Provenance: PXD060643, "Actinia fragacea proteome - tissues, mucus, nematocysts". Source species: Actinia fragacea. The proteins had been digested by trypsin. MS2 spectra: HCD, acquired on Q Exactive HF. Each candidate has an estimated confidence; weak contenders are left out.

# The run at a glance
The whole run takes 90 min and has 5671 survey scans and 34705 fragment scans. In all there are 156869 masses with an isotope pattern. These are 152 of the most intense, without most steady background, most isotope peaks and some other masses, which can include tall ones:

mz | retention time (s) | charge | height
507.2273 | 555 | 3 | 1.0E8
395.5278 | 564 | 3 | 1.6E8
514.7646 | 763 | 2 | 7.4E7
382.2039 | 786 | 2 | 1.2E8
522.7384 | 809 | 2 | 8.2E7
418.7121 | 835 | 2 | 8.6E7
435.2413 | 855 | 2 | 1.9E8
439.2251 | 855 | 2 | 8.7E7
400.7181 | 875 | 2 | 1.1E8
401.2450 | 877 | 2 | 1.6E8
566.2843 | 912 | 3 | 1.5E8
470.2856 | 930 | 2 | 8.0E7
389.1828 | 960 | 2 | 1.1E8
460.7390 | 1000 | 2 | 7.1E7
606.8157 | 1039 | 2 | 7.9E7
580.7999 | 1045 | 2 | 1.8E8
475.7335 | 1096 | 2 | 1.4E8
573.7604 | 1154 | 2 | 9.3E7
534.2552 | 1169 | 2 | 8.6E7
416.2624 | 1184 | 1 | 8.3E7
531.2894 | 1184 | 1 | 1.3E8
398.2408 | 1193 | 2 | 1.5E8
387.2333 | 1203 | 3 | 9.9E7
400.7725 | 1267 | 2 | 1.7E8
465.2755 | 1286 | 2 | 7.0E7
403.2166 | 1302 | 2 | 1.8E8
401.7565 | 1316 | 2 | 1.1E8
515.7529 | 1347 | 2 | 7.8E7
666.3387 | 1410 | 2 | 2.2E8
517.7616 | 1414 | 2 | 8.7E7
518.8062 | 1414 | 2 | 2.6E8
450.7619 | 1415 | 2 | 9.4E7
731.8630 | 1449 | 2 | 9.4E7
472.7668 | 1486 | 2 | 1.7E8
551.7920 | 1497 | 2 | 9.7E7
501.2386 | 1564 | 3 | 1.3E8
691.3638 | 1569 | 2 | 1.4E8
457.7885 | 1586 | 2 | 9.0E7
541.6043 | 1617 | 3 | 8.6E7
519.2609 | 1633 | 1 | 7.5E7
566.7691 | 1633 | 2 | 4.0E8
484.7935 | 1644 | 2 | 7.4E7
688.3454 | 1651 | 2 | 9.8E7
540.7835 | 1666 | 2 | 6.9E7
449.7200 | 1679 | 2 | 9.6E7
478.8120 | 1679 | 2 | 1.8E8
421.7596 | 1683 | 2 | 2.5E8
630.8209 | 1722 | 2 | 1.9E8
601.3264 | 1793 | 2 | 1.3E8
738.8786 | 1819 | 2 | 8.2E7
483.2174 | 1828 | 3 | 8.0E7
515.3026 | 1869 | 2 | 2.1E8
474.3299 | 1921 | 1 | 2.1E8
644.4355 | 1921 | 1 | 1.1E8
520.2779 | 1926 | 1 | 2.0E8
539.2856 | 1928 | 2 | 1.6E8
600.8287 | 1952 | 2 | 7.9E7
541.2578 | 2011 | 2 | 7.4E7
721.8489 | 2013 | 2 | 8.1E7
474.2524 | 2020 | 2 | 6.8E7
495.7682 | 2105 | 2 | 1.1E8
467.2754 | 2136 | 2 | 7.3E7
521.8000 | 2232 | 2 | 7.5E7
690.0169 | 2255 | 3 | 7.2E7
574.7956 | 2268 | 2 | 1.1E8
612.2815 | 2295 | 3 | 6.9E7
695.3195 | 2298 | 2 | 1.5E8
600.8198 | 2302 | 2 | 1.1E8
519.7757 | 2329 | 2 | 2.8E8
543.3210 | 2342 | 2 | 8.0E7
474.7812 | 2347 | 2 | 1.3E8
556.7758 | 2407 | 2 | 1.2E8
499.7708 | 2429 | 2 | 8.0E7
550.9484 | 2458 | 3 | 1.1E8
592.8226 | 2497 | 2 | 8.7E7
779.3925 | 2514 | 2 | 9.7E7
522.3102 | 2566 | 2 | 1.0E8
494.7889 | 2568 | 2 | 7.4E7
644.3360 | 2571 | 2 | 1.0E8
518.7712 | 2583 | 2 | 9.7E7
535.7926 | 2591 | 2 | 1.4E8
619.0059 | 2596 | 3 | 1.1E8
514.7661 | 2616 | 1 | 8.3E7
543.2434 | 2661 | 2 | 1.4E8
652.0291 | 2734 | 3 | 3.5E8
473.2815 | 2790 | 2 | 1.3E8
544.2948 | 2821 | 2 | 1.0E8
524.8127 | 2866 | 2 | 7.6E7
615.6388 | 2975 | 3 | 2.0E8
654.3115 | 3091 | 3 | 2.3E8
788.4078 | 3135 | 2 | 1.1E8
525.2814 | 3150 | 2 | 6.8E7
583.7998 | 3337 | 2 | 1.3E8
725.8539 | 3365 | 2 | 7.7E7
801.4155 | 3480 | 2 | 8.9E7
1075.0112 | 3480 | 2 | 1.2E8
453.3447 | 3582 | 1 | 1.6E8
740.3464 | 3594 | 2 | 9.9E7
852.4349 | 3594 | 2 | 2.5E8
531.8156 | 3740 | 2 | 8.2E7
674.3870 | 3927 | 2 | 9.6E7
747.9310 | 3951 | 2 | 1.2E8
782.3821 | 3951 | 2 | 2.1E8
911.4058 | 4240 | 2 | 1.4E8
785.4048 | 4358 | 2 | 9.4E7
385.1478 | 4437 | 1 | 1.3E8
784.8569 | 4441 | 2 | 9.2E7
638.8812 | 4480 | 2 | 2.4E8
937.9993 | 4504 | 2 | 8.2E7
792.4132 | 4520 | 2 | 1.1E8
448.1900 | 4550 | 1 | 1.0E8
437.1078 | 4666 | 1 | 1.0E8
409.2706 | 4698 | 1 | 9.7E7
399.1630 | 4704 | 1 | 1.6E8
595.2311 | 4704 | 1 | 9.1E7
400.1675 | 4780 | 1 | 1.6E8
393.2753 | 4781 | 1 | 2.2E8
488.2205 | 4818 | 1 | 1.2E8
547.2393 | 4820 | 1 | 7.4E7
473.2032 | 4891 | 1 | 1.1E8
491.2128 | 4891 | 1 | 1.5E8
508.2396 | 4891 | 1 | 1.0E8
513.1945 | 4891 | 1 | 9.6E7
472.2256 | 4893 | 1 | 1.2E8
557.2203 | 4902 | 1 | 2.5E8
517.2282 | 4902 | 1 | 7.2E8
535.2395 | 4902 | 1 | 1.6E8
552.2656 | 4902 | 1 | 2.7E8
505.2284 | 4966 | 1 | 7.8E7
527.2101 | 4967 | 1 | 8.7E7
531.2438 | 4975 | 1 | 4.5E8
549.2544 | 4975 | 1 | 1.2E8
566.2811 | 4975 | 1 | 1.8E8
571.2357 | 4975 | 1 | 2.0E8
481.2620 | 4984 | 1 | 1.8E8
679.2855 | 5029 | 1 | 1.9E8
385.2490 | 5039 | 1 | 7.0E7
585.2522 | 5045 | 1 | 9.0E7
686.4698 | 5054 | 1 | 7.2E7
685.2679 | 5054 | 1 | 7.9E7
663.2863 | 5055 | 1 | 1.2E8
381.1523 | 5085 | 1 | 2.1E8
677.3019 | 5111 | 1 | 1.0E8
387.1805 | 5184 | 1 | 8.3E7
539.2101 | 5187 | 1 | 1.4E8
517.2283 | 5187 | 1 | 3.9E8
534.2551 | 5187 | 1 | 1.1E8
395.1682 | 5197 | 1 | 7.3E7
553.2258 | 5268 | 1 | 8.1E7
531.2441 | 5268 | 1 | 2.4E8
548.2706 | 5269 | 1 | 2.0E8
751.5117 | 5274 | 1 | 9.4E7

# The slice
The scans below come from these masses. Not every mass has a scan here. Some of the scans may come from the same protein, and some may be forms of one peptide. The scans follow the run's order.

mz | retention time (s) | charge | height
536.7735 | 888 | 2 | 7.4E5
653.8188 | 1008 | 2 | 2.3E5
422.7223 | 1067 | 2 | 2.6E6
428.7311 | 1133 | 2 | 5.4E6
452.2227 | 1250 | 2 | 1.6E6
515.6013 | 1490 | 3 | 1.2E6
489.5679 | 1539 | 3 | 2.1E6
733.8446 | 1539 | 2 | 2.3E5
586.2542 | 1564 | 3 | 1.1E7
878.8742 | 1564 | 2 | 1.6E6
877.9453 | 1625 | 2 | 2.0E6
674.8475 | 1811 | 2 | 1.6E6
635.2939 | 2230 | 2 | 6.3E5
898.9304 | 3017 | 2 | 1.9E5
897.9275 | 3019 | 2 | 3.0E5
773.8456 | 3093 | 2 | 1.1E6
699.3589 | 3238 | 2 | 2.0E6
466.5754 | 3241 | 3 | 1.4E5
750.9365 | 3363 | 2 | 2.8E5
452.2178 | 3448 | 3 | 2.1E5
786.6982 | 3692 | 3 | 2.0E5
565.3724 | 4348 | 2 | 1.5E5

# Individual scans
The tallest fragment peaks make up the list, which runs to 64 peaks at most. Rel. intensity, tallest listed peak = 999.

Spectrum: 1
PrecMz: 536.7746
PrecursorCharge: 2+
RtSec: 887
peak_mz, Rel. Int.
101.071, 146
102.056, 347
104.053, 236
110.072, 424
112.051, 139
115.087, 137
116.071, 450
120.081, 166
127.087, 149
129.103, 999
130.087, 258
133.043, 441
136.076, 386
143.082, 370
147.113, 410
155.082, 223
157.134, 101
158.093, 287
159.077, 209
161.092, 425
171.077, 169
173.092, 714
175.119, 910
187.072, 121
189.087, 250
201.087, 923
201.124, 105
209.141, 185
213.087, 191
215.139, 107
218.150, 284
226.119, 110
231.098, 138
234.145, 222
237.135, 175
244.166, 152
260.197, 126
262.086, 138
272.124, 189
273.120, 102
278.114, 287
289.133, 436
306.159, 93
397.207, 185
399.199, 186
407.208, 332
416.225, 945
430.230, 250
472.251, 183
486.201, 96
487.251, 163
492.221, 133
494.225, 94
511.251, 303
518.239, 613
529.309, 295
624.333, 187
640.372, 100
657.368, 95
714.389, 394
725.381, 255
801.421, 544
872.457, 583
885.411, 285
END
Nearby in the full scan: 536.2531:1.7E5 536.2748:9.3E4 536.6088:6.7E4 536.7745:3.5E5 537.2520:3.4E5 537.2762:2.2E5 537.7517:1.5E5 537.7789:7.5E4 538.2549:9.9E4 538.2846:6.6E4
Marked peaks:
| m/z | ion |
|---|---|
| 175.12 | y1 |
| 416.23 | y4 |
| 529.31 | y5 |
| 657.37 | y6 |
| 714.39 | y7 |
| 801.42 | y8 |
| 872.46 | y9 |
| 201.09 | b2 |
| 272.12 | b3 |
| 158.09 | y1-NH3 |
| 399.20 | y4-NH3 |
| 173.09 | a2 |
| 273.12 | internal SGQ |
| 101.07 | imm(Q) |
| 102.06 | imm(E) |
Candidates, best first:
* AEASGQIPGSR (confident, 99%)
Protein: Plasminogen-like (LOC116303098, A0A6P8ING9, Actinia tenebrosa)

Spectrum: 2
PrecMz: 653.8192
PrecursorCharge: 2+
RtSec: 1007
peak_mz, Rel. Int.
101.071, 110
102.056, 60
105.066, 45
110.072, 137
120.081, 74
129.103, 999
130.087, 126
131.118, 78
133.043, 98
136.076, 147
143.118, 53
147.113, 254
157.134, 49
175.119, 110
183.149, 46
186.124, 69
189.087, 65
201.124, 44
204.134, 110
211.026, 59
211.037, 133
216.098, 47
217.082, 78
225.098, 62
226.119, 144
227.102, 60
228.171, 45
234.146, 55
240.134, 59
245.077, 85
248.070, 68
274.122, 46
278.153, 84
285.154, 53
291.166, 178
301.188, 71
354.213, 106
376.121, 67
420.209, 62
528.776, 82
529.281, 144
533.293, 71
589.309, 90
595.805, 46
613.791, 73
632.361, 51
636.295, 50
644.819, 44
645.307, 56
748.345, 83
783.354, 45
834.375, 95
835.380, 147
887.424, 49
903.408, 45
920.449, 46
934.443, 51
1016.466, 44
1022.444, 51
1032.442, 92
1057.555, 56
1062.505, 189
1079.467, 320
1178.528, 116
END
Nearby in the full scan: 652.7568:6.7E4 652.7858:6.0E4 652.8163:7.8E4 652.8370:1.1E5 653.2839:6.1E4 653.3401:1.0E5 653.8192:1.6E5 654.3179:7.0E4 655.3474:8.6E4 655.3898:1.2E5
Marked peaks:
| m/z | ion |
|---|---|
| 147.11 | y1 |
| 204.13 | y2 |
| 291.17 | y3 |
| 420.21 | y4 |
| 533.29 | y5 |
| 632.36 | y6 |
| 1022.44 | y9 |
| 1079.47 | y10 |
| 1178.53 | y11 |
| 228.17 | b2 |
| 887.42 | b8 |
| 1016.47 | b9 |
| 129.10 | y1-H2O |
| 130.09 | y1-NH3 |
| 186.12 | y2-H2O |
| 644.82 | precursor-H2O^2+ |
| 645.31 | precursor-NH3^2+ |
| 102.06 | imm(E) |
| 133.04 | imm(C(cam)) |
Candidates, best first:
* KVGC(cam)DDVLESGK (confident, 99%)
Protein: LOW QUALITY PROTEIN: A disintegrin and metalloproteinase with thrombospondin motifs 16-like (LOC116295498, A0A6P8I2Y0, Actinia tenebrosa)

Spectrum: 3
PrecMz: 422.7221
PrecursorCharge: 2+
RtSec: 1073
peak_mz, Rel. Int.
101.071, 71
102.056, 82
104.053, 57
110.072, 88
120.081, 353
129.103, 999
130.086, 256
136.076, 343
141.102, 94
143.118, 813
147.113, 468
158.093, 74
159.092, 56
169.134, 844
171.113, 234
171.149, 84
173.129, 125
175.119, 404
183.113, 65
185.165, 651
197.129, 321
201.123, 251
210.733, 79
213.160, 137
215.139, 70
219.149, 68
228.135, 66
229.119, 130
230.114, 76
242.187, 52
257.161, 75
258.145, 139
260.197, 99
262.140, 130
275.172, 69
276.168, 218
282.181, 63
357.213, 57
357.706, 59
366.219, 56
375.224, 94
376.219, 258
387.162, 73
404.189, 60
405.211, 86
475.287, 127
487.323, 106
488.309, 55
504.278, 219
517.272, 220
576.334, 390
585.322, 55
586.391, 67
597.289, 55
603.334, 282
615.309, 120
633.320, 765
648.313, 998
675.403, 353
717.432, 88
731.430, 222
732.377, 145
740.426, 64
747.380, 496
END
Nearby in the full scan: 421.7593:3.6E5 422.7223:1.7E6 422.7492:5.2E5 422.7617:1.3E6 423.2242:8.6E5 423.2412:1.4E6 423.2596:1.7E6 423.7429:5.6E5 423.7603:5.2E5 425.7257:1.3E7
Marked peaks:
| m/z | ion |
|---|---|
| 175.12 | y1 |
| 404.19 | y3 |
| 517.27 | y4 |
| 648.31 | y5 |
| 747.38 | y6 |
| 197.13 | b2 |
| 158.09 | y1-NH3 |
| 387.16 | y3-NH3 |
| 169.13 | a2 |
| 104.05 | imm(M) |
Candidates, best first:
* PVMINDR (confident, 98%)
Protein: Plasminogen-like (LOC116303098, A0A6P8ING9, Actinia tenebrosa)

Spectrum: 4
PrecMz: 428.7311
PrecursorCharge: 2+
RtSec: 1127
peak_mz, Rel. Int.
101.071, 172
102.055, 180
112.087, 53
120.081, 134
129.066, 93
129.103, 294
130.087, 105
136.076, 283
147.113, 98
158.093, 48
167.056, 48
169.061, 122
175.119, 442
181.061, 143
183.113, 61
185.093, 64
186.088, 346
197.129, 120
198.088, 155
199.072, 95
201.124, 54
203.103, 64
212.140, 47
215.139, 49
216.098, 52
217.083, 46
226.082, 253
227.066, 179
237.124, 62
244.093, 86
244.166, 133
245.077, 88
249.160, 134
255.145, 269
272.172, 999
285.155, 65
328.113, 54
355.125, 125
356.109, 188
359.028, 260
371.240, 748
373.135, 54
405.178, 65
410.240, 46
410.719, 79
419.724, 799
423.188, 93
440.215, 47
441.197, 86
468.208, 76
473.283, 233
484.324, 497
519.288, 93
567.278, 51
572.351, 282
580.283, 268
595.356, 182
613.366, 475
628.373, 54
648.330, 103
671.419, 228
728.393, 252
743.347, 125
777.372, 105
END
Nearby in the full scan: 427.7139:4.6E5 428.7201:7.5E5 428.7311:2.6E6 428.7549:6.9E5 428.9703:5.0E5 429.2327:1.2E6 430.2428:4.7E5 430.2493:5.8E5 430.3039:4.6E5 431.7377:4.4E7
Marked peaks:
| m/z | ion |
|---|---|
| 175.12 | y1 |
| 272.17 | y2 |
| 371.24 | y3 |
| 484.32 | y4 |
| 613.37 | y5 |
| 728.39 | y6 |
| 244.09 | b2 |
| 373.14 | b3 |
| 158.09 | y1-NH3 |
| 255.15 | y2-NH3 |
| 595.36 | y5-H2O |
| 226.08 | b2-H2O |
| 227.07 | b2-NH3 |
| 355.13 | b3-H2O |
| 356.11 | b3-NH3 |
| 468.21 | b4-H2O |
| 567.28 | b5-H2O |
| 101.07 | a1 |
| 216.10 | a2 |
| 419.72 | precursor-H2O^2+ |
| 197.13 | internal VP |
| 217.08 | internal DE-CO |
| 245.08 | internal DE |
| 102.06 | imm(E) |
| 112.09 | imm(R-NH3) |
Candidates, best first:
* QDEIVPR (confident, 99%)
Protein: Plasminogen-like (LOC116303098, A0A6P8ING9, Actinia tenebrosa)

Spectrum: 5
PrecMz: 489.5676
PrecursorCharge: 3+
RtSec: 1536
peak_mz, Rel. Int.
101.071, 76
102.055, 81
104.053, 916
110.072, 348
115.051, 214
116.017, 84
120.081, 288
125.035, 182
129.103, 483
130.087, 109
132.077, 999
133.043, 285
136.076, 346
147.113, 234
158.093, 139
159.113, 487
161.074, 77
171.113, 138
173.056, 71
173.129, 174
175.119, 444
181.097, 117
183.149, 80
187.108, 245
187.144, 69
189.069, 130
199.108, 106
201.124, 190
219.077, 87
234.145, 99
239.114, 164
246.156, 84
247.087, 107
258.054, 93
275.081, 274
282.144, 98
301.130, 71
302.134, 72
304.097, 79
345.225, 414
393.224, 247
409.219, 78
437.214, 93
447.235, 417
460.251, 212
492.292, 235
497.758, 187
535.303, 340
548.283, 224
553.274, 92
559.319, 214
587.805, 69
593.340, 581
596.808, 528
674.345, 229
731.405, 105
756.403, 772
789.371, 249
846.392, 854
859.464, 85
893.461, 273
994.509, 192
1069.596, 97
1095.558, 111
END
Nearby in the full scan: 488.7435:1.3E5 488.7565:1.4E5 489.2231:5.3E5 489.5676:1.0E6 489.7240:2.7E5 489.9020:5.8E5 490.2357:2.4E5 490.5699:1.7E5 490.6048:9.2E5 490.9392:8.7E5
Marked peaks:
| m/z | ion |
|---|---|
| 175.12 | y1 |
| 246.16 | y2 |
| 393.22 | y3 |
| 492.29 | y4 |
| 593.34 | y5 |
| 756.40 | y6 |
| 893.46 | y7 |
| 447.24 | y7^2+ |
| 994.51 | y8 |
| 497.76 | y8^2+ |
| 1095.56 | y9 |
| 548.28 | y9^2+ |
| 596.81 | y10^2+ |
| 275.08 | b2 |
| 158.09 | y1-NH3 |
| 587.81 | y10-H2O^2+ |
| 258.05 | b2-NH3 |
| 247.09 | a2 |
| 437.21 | internal PTTH |
| 110.07 | imm(H) |
| 120.08 | imm(F) |
| 133.04 | imm(C(cam)) |
| 136.08 | imm(Y) |
Candidates, best first:
* NC(cam)PTTHYTVFAR (confident, 99%)
Protein: Chymotrypsinogen B-like (LOC116305519, A0A6P8IZF8, Actinia tenebrosa)

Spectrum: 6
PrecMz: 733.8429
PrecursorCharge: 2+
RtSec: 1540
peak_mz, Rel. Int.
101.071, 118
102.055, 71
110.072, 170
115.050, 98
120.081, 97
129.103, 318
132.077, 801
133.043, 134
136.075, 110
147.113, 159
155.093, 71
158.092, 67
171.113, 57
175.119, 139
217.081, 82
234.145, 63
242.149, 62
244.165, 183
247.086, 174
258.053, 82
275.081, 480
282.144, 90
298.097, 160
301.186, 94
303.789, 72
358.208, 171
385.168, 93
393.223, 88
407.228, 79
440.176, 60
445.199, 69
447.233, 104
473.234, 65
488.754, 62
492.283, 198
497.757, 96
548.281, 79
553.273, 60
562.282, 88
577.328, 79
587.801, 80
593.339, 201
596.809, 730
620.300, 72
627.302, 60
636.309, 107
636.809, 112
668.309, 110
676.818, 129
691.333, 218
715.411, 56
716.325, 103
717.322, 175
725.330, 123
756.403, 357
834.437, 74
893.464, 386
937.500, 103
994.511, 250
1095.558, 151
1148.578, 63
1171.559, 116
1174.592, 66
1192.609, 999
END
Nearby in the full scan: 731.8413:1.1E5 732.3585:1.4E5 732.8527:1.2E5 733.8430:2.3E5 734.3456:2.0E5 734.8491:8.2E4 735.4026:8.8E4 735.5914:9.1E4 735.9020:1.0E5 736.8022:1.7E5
The same neutral mass as scan 5, at another charge and at about the same time. The peaks in common include that scan's y6, y7, y7^2+, y8, y8^2+, y9, y9^2+ and y10^2+.
Marked peaks:
| m/z | ion |
|---|---|
| 175.12 | y1 |
| 393.22 | y3 |
| 593.34 | y5 |
| 756.40 | y6 |
| 893.46 | y7 |
| 447.23 | y7^2+ |
| 994.51 | y8 |
| 497.76 | y8^2+ |
| 1095.56 | y9 |
| 548.28 | y9^2+ |
| 1192.61 | y10 |
| 596.81 | y10^2+ |
| 676.82 | y11^2+ |
| 275.08 | b2 |
| 158.09 | y1-NH3 |
| 488.75 | y8-H2O^2+ |
| 1174.59 | y10-H2O |
| 587.80 | y10-H2O^2+ |
| 668.31 | y11-NH3^2+ |
| 258.05 | b2-NH3 |
| 247.09 | a2 |
| 725.33 | precursor-NH3^2+ |
| 110.07 | imm(H) |
| 120.08 | imm(F) |
| 133.04 | imm(C(cam)) |
| 136.08 | imm(Y) |
Candidates, best first:
* NC(cam)PTTHYTVFAR (fairly confident, 90%)
Protein: Chymotrypsinogen B-like (LOC116305519, A0A6P8IZF8, Actinia tenebrosa)

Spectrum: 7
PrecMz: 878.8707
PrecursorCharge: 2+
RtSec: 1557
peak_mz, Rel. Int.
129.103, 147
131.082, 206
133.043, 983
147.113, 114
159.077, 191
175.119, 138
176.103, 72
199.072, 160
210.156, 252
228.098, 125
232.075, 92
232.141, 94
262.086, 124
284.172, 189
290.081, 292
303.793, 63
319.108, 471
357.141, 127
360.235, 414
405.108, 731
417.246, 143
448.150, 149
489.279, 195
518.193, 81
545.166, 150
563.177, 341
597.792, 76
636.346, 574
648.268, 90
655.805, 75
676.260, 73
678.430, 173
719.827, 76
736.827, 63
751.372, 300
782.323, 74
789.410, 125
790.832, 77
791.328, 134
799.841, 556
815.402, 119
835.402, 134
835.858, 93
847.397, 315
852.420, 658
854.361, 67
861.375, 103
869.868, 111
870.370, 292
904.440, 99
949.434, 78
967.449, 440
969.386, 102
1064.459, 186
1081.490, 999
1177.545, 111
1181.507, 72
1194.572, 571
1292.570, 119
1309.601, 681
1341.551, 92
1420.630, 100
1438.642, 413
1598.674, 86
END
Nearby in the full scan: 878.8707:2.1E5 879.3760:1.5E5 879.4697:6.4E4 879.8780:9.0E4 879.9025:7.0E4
Marked peaks:
| m/z | ion |
|---|---|
| 147.11 | y1 |
| 360.24 | y3 |
| 489.28 | y4 |
| 636.35 | y5 |
| 751.37 | y6 |
| 852.42 | y7 |
| 967.45 | y8 |
| 1081.49 | y9 |
| 1194.57 | y10 |
| 597.79 | y10^2+ |
| 1309.60 | y11 |
| 1438.64 | y12 |
| 719.83 | y12^2+ |
| 1598.67 | y13 |
| 799.84 | y13^2+ |
| 159.08 | b2 |
| 319.11 | b3 |
| 448.15 | b4 |
| 563.18 | b5 |
| 676.26 | b6 |
| 129.10 | y1-H2O |
| 835.40 | y7-NH3 |
| 949.43 | y8-H2O |
| 1064.46 | y9-NH3 |
| 1177.55 | y10-NH3 |
| 1292.57 | y11-NH3 |
| 1420.63 | y12-H2O |
| 790.83 | y13-H2O^2+ |
| 791.33 | y13-NH3^2+ |
| 545.17 | b5-H2O |
| 131.08 | a2 |
| 648.27 | a6 |
| 869.87 | precursor-H2O^2+ |
| 870.37 | precursor-NH3^2+ |
| 232.08 | internal AC(cam) |
| 262.09 | internal C(cam)E-CO |
| 290.08 | internal C(cam)E |
| 405.11 | internal C(cam)ED |
| 518.19 | internal C(cam)EDL |
| 133.04 | imm(C(cam)) |
Candidates, best first:
* SAC(cam)EDLNDTDFEGRK (fairly confident, 90%)
Protein: Glycine-rich RNA-binding protein-like isoform X1 (LOC116299049, A0A6P8I4P7, Actinia tenebrosa)

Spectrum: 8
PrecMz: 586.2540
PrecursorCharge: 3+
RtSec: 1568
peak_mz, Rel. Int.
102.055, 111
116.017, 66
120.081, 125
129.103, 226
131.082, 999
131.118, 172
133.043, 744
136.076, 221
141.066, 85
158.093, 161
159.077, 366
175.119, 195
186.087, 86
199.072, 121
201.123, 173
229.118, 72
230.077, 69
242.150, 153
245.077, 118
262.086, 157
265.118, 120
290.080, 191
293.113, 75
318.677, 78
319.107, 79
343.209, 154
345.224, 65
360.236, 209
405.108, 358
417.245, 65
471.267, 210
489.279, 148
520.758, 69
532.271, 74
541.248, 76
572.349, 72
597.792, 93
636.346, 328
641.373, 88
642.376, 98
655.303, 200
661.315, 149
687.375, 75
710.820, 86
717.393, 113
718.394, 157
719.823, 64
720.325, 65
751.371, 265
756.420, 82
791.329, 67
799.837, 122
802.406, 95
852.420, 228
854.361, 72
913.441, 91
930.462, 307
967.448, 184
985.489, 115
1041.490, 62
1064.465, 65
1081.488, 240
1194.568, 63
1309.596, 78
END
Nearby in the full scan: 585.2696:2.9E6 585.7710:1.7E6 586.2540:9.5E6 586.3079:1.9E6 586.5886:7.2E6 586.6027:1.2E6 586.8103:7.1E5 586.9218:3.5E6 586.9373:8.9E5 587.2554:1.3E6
Same neutral mass as scan 7, in a different charge state and at about the same time. Shared peaks include scan 7's y7, y8, y9, y10, y10^2+, y11, y12^2+ and y13^2+.
Marked peaks:
| m/z | ion |
|---|---|
| 360.24 | y3 |
| 489.28 | y4 |
| 636.35 | y5 |
| 318.68 | y5^2+ |
| 751.37 | y6 |
| 852.42 | y7 |
| 967.45 | y8 |
| 1081.49 | y9 |
| 541.25 | y9^2+ |
| 1194.57 | y10 |
| 597.79 | y10^2+ |
| 1309.60 | y11 |
| 655.30 | y11^2+ |
| 719.82 | y12^2+ |
| 799.84 | y13^2+ |
| 159.08 | b2 |
| 319.11 | b3 |
| 129.10 | y1-H2O |
| 343.21 | y3-NH3 |
| 471.27 | y4-H2O |
| 1064.47 | y9-NH3 |
| 710.82 | y12-H2O^2+ |
| 791.33 | y13-NH3^2+ |
| 141.07 | b2-H2O |
| 131.08 | a2 |
| 201.12 | internal DL-CO |
| 229.12 | internal DL |
| 230.08 | internal ND |
| 245.08 | internal ED |
| 262.09 | internal C(cam)E-CO |
| 290.08 | internal C(cam)E |
| 405.11 | internal C(cam)ED |
| 102.06 | imm(E) |
| 120.08 | imm(F) |
| 133.04 | imm(C(cam)) |
| 720.33 | y12^2+ 13C |
Candidates, best first:
* SAC(cam)EDLNDTDFEGRK (confident, 99%)
Protein: Glycine-rich RNA-binding protein-like isoform X1 (LOC116299049, A0A6P8I4P7, Actinia tenebrosa)

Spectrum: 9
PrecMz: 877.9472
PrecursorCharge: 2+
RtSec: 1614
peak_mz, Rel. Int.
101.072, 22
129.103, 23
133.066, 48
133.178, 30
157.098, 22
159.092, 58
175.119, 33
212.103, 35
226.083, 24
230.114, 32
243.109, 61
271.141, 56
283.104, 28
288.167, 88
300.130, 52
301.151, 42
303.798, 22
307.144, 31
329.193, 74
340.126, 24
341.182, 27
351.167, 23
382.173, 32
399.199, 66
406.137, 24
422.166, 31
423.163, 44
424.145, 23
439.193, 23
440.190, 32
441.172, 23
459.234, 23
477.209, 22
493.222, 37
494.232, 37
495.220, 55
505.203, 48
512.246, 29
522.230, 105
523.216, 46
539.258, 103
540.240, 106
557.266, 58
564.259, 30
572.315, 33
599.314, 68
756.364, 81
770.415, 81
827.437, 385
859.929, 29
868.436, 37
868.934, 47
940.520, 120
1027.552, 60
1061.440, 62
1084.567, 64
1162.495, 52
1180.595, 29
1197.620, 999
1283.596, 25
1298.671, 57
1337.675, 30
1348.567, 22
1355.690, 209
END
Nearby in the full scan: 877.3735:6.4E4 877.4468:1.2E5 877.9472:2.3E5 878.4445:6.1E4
Marked peaks: nothing assigned
Candidates, best first: no peptide assigned

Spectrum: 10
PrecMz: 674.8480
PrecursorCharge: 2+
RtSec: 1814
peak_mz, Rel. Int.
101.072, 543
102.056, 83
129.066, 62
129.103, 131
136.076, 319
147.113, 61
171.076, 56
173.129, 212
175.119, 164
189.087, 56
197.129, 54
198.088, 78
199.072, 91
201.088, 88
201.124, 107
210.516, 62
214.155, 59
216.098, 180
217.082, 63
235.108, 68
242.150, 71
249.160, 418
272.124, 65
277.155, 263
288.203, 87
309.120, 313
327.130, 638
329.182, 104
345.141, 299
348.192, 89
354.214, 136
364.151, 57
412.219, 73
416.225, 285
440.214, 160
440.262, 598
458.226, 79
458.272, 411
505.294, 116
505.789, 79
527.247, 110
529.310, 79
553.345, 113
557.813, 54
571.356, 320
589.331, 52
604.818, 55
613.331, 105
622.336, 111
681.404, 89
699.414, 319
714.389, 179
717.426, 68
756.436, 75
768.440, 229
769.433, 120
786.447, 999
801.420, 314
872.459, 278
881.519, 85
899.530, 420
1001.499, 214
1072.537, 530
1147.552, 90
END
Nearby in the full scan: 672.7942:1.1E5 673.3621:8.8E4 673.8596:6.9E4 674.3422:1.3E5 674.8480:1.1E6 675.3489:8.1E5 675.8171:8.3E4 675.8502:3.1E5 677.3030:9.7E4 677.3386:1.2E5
Relative to scan 1, this peptide measures about 276.15 Da heavier. Shared peaks include scan 1's y1, y4, y5, y7, y8 and y9.
Marked peaks:
| m/z | ion |
|---|---|
| 175.12 | y1 |
| 416.23 | y4 |
| 529.31 | y5 |
| 714.39 | y7 |
| 801.42 | y8 |
| 872.46 | y9 |
| 1001.50 | y10 |
| 1072.54 | y11 |
| 277.16 | b2 |
| 348.19 | b3 |
| 249.16 | a2 |
| 198.09 | internal ASG-H2O |
| 216.10 | internal ASG |
| 272.12 | internal AEA |
| 345.14 | internal EASG |
| 364.15 | internal YAE |
| 101.07 | imm(Q) |
| 102.06 | imm(E) |
| 136.08 | imm(Y) |
Candidates, best first:
* IYAEASGQIPGSR (confident, 99%)
Protein: Plasminogen-like (LOC116303098, A0A6P8ING9, Actinia tenebrosa)

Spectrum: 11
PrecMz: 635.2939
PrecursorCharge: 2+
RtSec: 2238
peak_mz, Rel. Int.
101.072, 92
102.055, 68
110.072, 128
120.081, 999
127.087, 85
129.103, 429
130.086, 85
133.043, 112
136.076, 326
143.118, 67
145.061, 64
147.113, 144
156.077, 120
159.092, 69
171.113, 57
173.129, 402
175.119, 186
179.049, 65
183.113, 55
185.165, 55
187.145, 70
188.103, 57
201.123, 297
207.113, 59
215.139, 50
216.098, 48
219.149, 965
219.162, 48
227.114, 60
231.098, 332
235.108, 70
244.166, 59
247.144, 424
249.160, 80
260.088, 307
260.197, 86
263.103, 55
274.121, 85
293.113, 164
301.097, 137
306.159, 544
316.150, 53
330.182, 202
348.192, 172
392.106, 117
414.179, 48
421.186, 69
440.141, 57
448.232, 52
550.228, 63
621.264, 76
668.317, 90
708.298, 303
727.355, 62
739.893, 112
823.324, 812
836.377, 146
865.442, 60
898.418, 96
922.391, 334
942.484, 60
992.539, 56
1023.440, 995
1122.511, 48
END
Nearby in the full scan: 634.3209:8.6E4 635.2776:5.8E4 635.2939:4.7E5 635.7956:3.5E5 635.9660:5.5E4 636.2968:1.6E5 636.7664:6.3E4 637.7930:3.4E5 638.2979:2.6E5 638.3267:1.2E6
Marked peaks:
| m/z | ion |
|---|---|
| 175.12 | y1 |
| 306.16 | y2 |
| 421.19 | y3 |
| 550.23 | y4 |
| 621.26 | y5 |
| 708.30 | y6 |
| 823.32 | y7 |
| 922.39 | y8 |
| 1023.44 | y9 |
| 1122.51 | y10 |
| 247.14 | b2 |
| 348.19 | b3 |
| 330.18 | b3-H2O |
| 219.15 | a2 |
| 173.13 | internal VT-CO |
| 183.11 | internal VT-H2O |
| 201.12 | internal VT |
| 316.15 | internal TVD |
| 102.06 | imm(E) |
| 120.08 | imm(F) |
Candidates, best first:
* FVTVDSAEDMR (confident, 99%)
Protein: Glycine-rich RNA-binding protein-like isoform X1 (LOC116299049, A0A6P8I4P7, Actinia tenebrosa)

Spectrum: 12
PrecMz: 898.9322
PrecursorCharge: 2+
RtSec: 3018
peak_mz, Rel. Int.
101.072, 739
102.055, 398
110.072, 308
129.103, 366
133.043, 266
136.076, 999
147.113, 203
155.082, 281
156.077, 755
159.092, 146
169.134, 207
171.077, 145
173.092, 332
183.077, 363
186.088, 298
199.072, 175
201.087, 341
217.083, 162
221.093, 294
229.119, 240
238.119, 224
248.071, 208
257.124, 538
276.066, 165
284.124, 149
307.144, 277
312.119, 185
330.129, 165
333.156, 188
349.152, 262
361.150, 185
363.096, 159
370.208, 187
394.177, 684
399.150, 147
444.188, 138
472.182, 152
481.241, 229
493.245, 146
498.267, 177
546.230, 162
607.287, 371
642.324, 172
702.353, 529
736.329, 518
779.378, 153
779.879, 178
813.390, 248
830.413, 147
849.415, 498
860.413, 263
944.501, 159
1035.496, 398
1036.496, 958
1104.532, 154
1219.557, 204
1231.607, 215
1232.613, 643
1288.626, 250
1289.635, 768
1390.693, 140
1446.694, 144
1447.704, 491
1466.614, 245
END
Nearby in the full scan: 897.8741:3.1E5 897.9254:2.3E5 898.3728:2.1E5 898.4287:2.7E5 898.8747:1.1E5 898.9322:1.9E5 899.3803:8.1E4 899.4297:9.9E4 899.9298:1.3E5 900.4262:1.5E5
Marked peaks:
| m/z | ion |
|---|---|
| 147.11 | y1 |
| 307.14 | y2 |
| 394.18 | y3 |
| 493.25 | y4 |
| 607.29 | y5 |
| 736.33 | y6 |
| 849.42 | y7 |
| 1035.50 | y8 |
| 1231.61 | y10 |
| 1288.63 | y11 |
| 1446.69 | y13 |
| 221.09 | b2 |
| 349.15 | b3 |
| 129.10 | y1-H2O |
| 779.38 | y14-NH3^2+ |
| 546.23 | b6-H2O |
| 101.07 | imm(Q) |
| 102.06 | imm(E) |
| 133.04 | imm(C(cam)) |
| 136.08 | imm(Y) |
| 159.09 | imm(W) |
| 779.88 | y14-NH3^2+ 13C |
| 1036.50 | y8 13C |
| 1232.61 | y10 13C |
| 1289.64 | y11 13C |
| 1447.70 | y13 13C |
Candidates, best first:
* YGQGTGPVWIENVSC(cam)K selected as M+2 (confident, 99%)
Protein: Scavenger receptor cysteine-rich type 1 protein M160-like (LOC116304274, A0A6P8IUL1, Actinia tenebrosa)

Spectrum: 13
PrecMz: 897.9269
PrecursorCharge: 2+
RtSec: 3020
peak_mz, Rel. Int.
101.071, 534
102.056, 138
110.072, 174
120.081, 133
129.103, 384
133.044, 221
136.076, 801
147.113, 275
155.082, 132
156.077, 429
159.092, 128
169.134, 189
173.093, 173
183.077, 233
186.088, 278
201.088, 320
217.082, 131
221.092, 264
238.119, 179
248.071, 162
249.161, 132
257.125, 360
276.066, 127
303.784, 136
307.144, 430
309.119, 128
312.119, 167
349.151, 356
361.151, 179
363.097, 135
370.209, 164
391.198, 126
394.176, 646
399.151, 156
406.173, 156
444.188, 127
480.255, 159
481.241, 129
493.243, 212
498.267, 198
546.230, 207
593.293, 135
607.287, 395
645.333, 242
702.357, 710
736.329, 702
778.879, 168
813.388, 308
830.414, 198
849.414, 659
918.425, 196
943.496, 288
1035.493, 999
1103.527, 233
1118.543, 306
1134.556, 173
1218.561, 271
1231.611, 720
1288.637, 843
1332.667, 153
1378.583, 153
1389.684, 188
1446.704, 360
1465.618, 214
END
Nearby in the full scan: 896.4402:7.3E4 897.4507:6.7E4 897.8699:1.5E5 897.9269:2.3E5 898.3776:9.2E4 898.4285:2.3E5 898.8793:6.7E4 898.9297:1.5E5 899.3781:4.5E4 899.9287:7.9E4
Marked peaks:
| m/z | ion |
|---|---|
| 147.11 | y1 |
| 307.14 | y2 |
| 394.18 | y3 |
| 493.24 | y4 |
| 607.29 | y5 |
| 736.33 | y6 |
| 849.41 | y7 |
| 1035.49 | y8 |
| 1134.56 | y9 |
| 1231.61 | y10 |
| 1288.64 | y11 |
| 1389.68 | y12 |
| 1446.70 | y13 |
| 221.09 | b2 |
| 349.15 | b3 |
| 406.17 | b4 |
| 129.10 | y1-H2O |
| 778.88 | y14-H2O^2+ |
| 546.23 | b6-H2O |
| 155.08 | internal GP |
| 186.09 | internal GQ |
| 248.07 | internal SC(cam) |
| 101.07 | imm(Q) |
| 102.06 | imm(E) |
| 133.04 | imm(C(cam)) |
| 136.08 | imm(Y) |
| 159.09 | imm(W) |
Candidates, best first:
* YGQGTGPVWIENVSC(cam)K (confident, 99%)
Protein: Scavenger receptor cysteine-rich type 1 protein M160-like (LOC116304274, A0A6P8IUL1, Actinia tenebrosa)

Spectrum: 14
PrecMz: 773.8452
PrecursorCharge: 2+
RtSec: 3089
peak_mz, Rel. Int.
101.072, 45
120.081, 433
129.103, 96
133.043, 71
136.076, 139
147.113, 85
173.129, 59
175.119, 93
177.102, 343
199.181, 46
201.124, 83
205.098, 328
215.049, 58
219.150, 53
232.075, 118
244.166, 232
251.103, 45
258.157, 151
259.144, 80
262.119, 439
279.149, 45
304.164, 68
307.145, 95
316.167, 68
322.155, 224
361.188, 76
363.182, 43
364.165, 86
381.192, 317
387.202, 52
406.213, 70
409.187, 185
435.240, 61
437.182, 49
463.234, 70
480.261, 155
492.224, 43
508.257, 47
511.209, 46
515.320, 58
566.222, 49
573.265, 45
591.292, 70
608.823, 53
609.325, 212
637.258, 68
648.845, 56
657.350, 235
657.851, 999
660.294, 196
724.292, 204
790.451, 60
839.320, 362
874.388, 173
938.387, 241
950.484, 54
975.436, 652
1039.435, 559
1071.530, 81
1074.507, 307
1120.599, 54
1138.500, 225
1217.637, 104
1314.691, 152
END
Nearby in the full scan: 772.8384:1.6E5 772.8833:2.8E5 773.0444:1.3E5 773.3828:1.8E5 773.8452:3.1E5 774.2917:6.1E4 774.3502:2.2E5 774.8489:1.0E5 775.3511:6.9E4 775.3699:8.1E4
Marked peaks:
| m/z | ion |
|---|---|
| 175.12 | y1 |
| 322.16 | y2 |
| 437.18 | y3 |
| 566.22 | y4 |
| 637.26 | y5 |
| 724.29 | y6 |
| 839.32 | y7 |
| 938.39 | y8 |
| 1039.44 | y9 |
| 1138.50 | y10 |
| 205.10 | b2 |
| 262.12 | b3 |
| 409.19 | b4 |
| 508.26 | b5 |
| 258.16 | y2-CH4SO |
| 573.27 | y5-CH4SO |
| 660.29 | y6-CH4SO |
| 874.39 | y8-CH4SO |
| 975.44 | y9-CH4SO |
| 1074.51 | y10-CH4SO |
| 591.29 | b6-H2O |
| 177.10 | a2 |
| 381.19 | a4 |
| 480.26 | a5 |
| 304.16 | internal GFV |
| 120.08 | imm(F) |
Candidates, best first:
* GFGFVTVDSAEDM(ox)R (confident, 99%)
Protein: Glycine-rich RNA-binding protein-like isoform X1 (LOC116299049, A0A6P8I4P7, Actinia tenebrosa)

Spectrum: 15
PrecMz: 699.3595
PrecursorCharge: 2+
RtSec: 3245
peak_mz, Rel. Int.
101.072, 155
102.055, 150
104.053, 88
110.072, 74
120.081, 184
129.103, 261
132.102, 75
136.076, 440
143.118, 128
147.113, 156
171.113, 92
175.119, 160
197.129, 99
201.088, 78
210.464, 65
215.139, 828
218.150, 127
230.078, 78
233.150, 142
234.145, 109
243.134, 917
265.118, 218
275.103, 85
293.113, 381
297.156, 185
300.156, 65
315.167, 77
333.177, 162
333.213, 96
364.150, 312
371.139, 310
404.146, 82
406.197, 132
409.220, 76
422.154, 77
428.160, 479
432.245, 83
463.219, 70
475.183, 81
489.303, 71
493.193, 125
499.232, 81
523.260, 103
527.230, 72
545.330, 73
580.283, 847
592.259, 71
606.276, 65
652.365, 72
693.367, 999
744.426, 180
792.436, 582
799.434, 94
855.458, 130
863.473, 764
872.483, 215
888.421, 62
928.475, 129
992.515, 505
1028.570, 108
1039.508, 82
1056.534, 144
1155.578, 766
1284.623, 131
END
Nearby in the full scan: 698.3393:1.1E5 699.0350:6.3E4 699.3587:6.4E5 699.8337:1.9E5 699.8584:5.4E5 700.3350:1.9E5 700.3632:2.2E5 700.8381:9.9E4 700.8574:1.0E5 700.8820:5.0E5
Marked peaks:
| m/z | ion |
|---|---|
| 175.12 | y1 |
| 409.22 | y3 |
| 523.26 | y4 |
| 580.28 | y5 |
| 693.37 | y6 |
| 792.44 | y7 |
| 863.47 | y8 |
| 432.25 | y8^2+ |
| 992.52 | y9 |
| 1155.58 | y10 |
| 1284.62 | y11 |
| 243.13 | b2 |
| 406.20 | b3 |
| 606.28 | b5 |
| 215.14 | a2 |
| 143.12 | internal AV-CO |
| 171.11 | internal AV |
| 201.09 | internal EA |
| 265.12 | internal EY-CO |
| 275.10 | internal EY-H2O |
| 293.11 | internal EY |
| 300.16 | internal EAV |
| 364.15 | internal YEA |
| 404.15 | internal EYE-H2O |
| 422.15 | internal EYE |
| 463.22 | internal YEAV |
| 493.19 | internal EYEA |
| 102.06 | imm(E) |
| 120.08 | imm(F) |
| 136.08 | imm(Y) |
Candidates, best first:
* IEYEAVIGNSFR (confident, 99%)
Protein: Plasminogen-like (LOC116303098, A0A6P8ING9, Actinia tenebrosa)

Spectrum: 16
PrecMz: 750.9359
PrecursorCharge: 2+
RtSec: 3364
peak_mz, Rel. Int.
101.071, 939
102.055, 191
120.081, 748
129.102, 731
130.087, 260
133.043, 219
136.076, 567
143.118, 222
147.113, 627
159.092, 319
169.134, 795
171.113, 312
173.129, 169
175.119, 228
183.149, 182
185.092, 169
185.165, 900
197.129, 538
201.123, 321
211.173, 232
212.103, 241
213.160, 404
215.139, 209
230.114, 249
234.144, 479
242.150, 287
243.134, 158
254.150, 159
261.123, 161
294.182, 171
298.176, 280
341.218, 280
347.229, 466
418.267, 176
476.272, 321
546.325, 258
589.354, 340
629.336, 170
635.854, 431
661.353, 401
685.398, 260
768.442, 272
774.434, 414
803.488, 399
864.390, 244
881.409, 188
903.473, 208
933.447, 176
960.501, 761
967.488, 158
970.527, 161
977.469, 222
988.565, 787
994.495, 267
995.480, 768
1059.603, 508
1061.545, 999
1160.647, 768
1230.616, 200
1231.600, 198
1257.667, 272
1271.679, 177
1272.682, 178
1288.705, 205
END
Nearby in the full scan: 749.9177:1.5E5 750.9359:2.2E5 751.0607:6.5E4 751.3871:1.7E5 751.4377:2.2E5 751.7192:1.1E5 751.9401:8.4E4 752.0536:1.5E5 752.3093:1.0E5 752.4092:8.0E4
Marked peaks:
| m/z | ion |
|---|---|
| 147.11 | y1 |
| 234.14 | y2 |
| 347.23 | y3 |
| 476.27 | y4 |
| 589.35 | y5 |
| 803.49 | y7 |
| 988.57 | y9 |
| 1059.60 | y10 |
| 1160.65 | y11 |
| 1288.71 | y12 |
| 213.16 | b2 |
| 341.22 | b3 |
| 129.10 | y1-H2O |
| 130.09 | y1-NH3 |
| 1271.68 | y12-NH3 |
| 635.85 | y12-H2O^2+ |
| 185.17 | a2 |
| 212.10 | internal TAG-H2O |
| 230.11 | internal TAG |
| 101.07 | imm(Q) |
| 102.06 | imm(E) |
| 1272.68 | y12-NH3 13C |
Candidates, best first:
* VLQTAGQTLLELSK (confident, 99%)
Protein: Mediator of RNA polymerase II transcription subunit 11 (LOC116298859, A0A6P8I401, Actinia tenebrosa)

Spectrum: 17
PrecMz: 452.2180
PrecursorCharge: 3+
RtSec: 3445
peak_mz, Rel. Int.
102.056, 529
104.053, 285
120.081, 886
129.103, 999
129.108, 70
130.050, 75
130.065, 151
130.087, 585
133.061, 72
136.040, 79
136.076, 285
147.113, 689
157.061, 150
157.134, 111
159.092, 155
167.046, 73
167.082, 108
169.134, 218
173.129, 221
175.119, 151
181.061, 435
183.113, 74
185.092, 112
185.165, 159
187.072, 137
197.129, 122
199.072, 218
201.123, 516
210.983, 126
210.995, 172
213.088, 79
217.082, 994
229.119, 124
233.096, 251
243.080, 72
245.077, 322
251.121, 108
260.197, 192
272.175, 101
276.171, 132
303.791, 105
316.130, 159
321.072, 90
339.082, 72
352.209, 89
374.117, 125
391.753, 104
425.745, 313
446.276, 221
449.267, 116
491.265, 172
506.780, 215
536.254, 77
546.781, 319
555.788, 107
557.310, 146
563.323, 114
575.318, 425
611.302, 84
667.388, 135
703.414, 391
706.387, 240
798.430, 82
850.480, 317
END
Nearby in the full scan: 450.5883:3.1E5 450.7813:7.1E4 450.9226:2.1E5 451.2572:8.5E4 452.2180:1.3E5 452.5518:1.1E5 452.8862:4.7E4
Marked peaks:
| m/z | ion |
|---|---|
| 147.11 | y1 |
| 260.20 | y2 |
| 446.28 | y3 |
| 575.32 | y4 |
| 703.41 | y5 |
| 352.21 | y5^2+ |
| 850.48 | y6 |
| 425.75 | y6^2+ |
| 491.27 | y7^2+ |
| 555.79 | y8^2+ |
| 245.08 | b2 |
| 374.12 | b3 |
| 129.10 | y1-H2O |
| 130.09 | y1-NH3 |
| 557.31 | y4-H2O |
| 546.78 | y8-H2O^2+ |
| 611.30 | y9-H2O^2+ |
| 217.08 | a2 |
| 276.17 | internal FK |
| 316.13 | internal EW |
| 536.25 | internal EMFK |
| 102.06 | imm(E) |
| 104.05 | imm(M) |
| 120.08 | imm(F) |
| 159.09 | imm(W) |
Candidates, best first:
* DEEMFKEWLK (confident, 99%)
Protein: Barrier-to-autointegration factor-like protein (LOC116294882, A0A6P8HSL3, Actinia tenebrosa)

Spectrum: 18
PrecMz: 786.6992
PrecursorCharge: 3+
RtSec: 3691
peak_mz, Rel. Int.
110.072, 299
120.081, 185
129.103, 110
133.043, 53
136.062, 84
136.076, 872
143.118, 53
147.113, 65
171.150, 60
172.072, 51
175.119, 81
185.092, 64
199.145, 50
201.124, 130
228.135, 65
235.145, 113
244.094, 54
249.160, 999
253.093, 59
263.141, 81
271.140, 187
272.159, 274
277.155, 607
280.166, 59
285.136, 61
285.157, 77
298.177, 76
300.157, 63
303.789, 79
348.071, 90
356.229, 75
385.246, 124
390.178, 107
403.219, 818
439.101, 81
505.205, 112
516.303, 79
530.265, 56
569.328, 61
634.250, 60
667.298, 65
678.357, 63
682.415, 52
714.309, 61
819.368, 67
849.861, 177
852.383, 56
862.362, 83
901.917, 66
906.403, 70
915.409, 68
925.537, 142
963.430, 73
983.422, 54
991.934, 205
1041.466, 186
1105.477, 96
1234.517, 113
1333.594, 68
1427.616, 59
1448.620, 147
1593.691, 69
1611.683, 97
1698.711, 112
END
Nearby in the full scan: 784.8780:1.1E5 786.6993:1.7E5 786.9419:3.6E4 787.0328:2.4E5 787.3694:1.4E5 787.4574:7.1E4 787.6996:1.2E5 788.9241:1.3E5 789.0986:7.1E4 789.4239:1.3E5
Marked peaks:
| m/z | ion |
|---|---|
| 390.18 | y3 |
| 505.21 | y4 |
| 634.25 | y5 |
| 862.36 | y7 |
| 1105.48 | y9 |
| 1234.52 | y10 |
| 1333.59 | y11 |
| 667.30 | y11^2+ |
| 1448.62 | y12 |
| 1611.68 | y13 |
| 1698.71 | y14 |
| 849.86 | y14^2+ |
| 906.40 | y15^2+ |
| 963.43 | y16^2+ |
| 991.93 | y17^2+ |
| 1041.47 | y18^2+ |
| 277.16 | b2 |
| 1593.69 | y13-H2O |
| 983.42 | y17-NH3^2+ |
| 530.27 | b5-NH3 |
| 249.16 | a2 |
| 172.07 | internal GN |
| 201.12 | internal LS |
| 228.14 | internal NL |
| 235.15 | internal YV-CO |
| 253.09 | internal DH |
| 263.14 | internal YV |
| 271.14 | internal VGN |
| 285.14 | internal HF |
| 285.16 | internal GNL |
| 110.07 | imm(H) |
| 120.08 | imm(F) |
| 136.08 | imm(Y) |
Candidates, best first:
* IYVGNLSYDVEDKDLEDHFS (confident, 99%)
Protein: Glycine-rich RNA-binding protein-like isoform X1 (LOC116299049, A0A6P8I4P7, Actinia tenebrosa)

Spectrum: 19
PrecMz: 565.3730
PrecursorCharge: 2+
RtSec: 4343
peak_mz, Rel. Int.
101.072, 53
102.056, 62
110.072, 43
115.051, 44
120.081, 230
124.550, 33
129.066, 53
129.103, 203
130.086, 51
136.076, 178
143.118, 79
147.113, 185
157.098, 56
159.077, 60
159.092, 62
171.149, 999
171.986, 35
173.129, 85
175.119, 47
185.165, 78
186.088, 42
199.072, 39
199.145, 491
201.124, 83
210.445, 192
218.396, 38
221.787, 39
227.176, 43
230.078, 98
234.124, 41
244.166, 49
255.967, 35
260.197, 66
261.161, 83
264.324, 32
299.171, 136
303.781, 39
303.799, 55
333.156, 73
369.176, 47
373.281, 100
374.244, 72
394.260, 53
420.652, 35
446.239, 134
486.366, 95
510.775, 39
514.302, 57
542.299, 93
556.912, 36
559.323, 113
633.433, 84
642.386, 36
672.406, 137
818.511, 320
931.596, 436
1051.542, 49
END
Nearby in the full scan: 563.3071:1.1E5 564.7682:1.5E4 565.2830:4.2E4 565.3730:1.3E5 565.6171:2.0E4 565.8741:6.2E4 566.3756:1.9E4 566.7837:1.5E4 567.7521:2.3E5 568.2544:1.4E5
Marked peaks:
| m/z | ion |
|---|---|
| 147.11 | y1 |
| 260.20 | y2 |
| 373.28 | y3 |
| 486.37 | y4 |
| 633.43 | y5 |
| 818.51 | y7 |
| 931.60 | y8 |
| 199.15 | b2 |
| 129.10 | y1-H2O |
| 130.09 | y1-NH3 |
| 171.15 | a2 |
| 186.09 | internal GQ |
| 227.18 | internal LL |
| 261.16 | internal FL |
| 299.17 | internal LGQ |
| 333.16 | internal GQF |
| 374.24 | internal FLL |
| 446.24 | internal LGQF |
| 101.07 | imm(Q) |
| 120.08 | imm(F) |
Candidates, best first:
* VVLGQFLLLK (confident, 99%)
Protein: Barrier-to-autointegration factor-like protein (LOC116294882, A0A6P8HSL3, Actinia tenebrosa)

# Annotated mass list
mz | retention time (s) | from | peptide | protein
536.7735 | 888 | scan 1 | AEASGQIPGSR | Plasminogen-like (A0A6P8ING9)
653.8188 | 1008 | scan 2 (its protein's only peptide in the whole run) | KVGC(cam)DDVLESGK | LOW QUALITY PROTEIN: A disintegrin and metalloproteinase with thrombospondin motifs 16-like (A0A6P8I2Y0) (rests on one peptide)
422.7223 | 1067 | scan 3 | PVMINDR | Plasminogen-like (A0A6P8ING9)
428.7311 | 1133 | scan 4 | QDEIVPR | Plasminogen-like (A0A6P8ING9)
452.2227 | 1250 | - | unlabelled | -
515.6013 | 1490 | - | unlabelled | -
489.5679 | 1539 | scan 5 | NC(cam)PTTHYTVFAR | Chymotrypsinogen B-like (A0A6P8IZF8)
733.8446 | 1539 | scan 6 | NC(cam)PTTHYTVFAR | Chymotrypsinogen B-like (A0A6P8IZF8)
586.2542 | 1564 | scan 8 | SAC(cam)EDLNDTDFEGRK | Glycine-rich RNA-binding protein-like isoform X1 (A0A6P8I4P7)
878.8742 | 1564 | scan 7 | SAC(cam)EDLNDTDFEGRK | Glycine-rich RNA-binding protein-like isoform X1 (A0A6P8I4P7)
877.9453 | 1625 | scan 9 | unlabelled | -
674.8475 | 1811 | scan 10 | IYAEASGQIPGSR | Plasminogen-like (A0A6P8ING9)
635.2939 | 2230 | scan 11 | FVTVDSAEDMR | Glycine-rich RNA-binding protein-like isoform X1 (A0A6P8I4P7)
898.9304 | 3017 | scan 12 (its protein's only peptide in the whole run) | YGQGTGPVWIENVSC(cam)K selected as M+2 | Scavenger receptor cysteine-rich type 1 protein M160-like (A0A6P8IUL1) (rests on one peptide)
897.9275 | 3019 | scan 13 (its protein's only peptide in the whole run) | YGQGTGPVWIENVSC(cam)K | Scavenger receptor cysteine-rich type 1 protein M160-like (A0A6P8IUL1) (rests on one peptide)
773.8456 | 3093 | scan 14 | GFGFVTVDSAEDM(ox)R | Glycine-rich RNA-binding protein-like isoform X1 (A0A6P8I4P7)
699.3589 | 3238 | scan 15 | IEYEAVIGNSFR | Plasminogen-like (A0A6P8ING9)
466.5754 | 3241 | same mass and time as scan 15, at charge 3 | IEYEAVIGNSFR | Plasminogen-like (A0A6P8ING9)
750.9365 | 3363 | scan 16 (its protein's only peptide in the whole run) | VLQTAGQTLLELSK | Mediator of RNA polymerase II transcription subunit 11 (A0A6P8I401) (rests on one peptide)
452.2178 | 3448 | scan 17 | DEEMFKEWLK | Barrier-to-autointegration factor-like protein (A0A6P8HSL3)
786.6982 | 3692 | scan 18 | IYVGNLSYDVEDKDLEDHFS | Glycine-rich RNA-binding protein-like isoform X1 (A0A6P8I4P7)
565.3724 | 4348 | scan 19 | VVLGQFLLLK | Barrier-to-autointegration factor-like protein (A0A6P8HSL3)

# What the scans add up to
- Scans 1, 3, 4, 10 and 15: 5 peptides of Plasminogen-like (LOC116303098, A0A6P8ING9, Actinia tenebrosa). These scans cover residues 100-112, 178-189, 351-357 and 366-372 of its 497 residues.
- Scans 7, 8, 11, 14 and 18: 4 peptides of Glycine-rich RNA-binding protein-like isoform X1 (LOC116299049, A0A6P8I4P7, Actinia tenebrosa). These scans cover residues 8-27 and 47-75 of its 188 residues.
- Scans 17 and 19: 2 peptides of Barrier-to-autointegration factor-like protein (LOC116294882, A0A6P8HSL3, Actinia tenebrosa). These scans cover residues 45-54 and 56-65 of its 90 residues.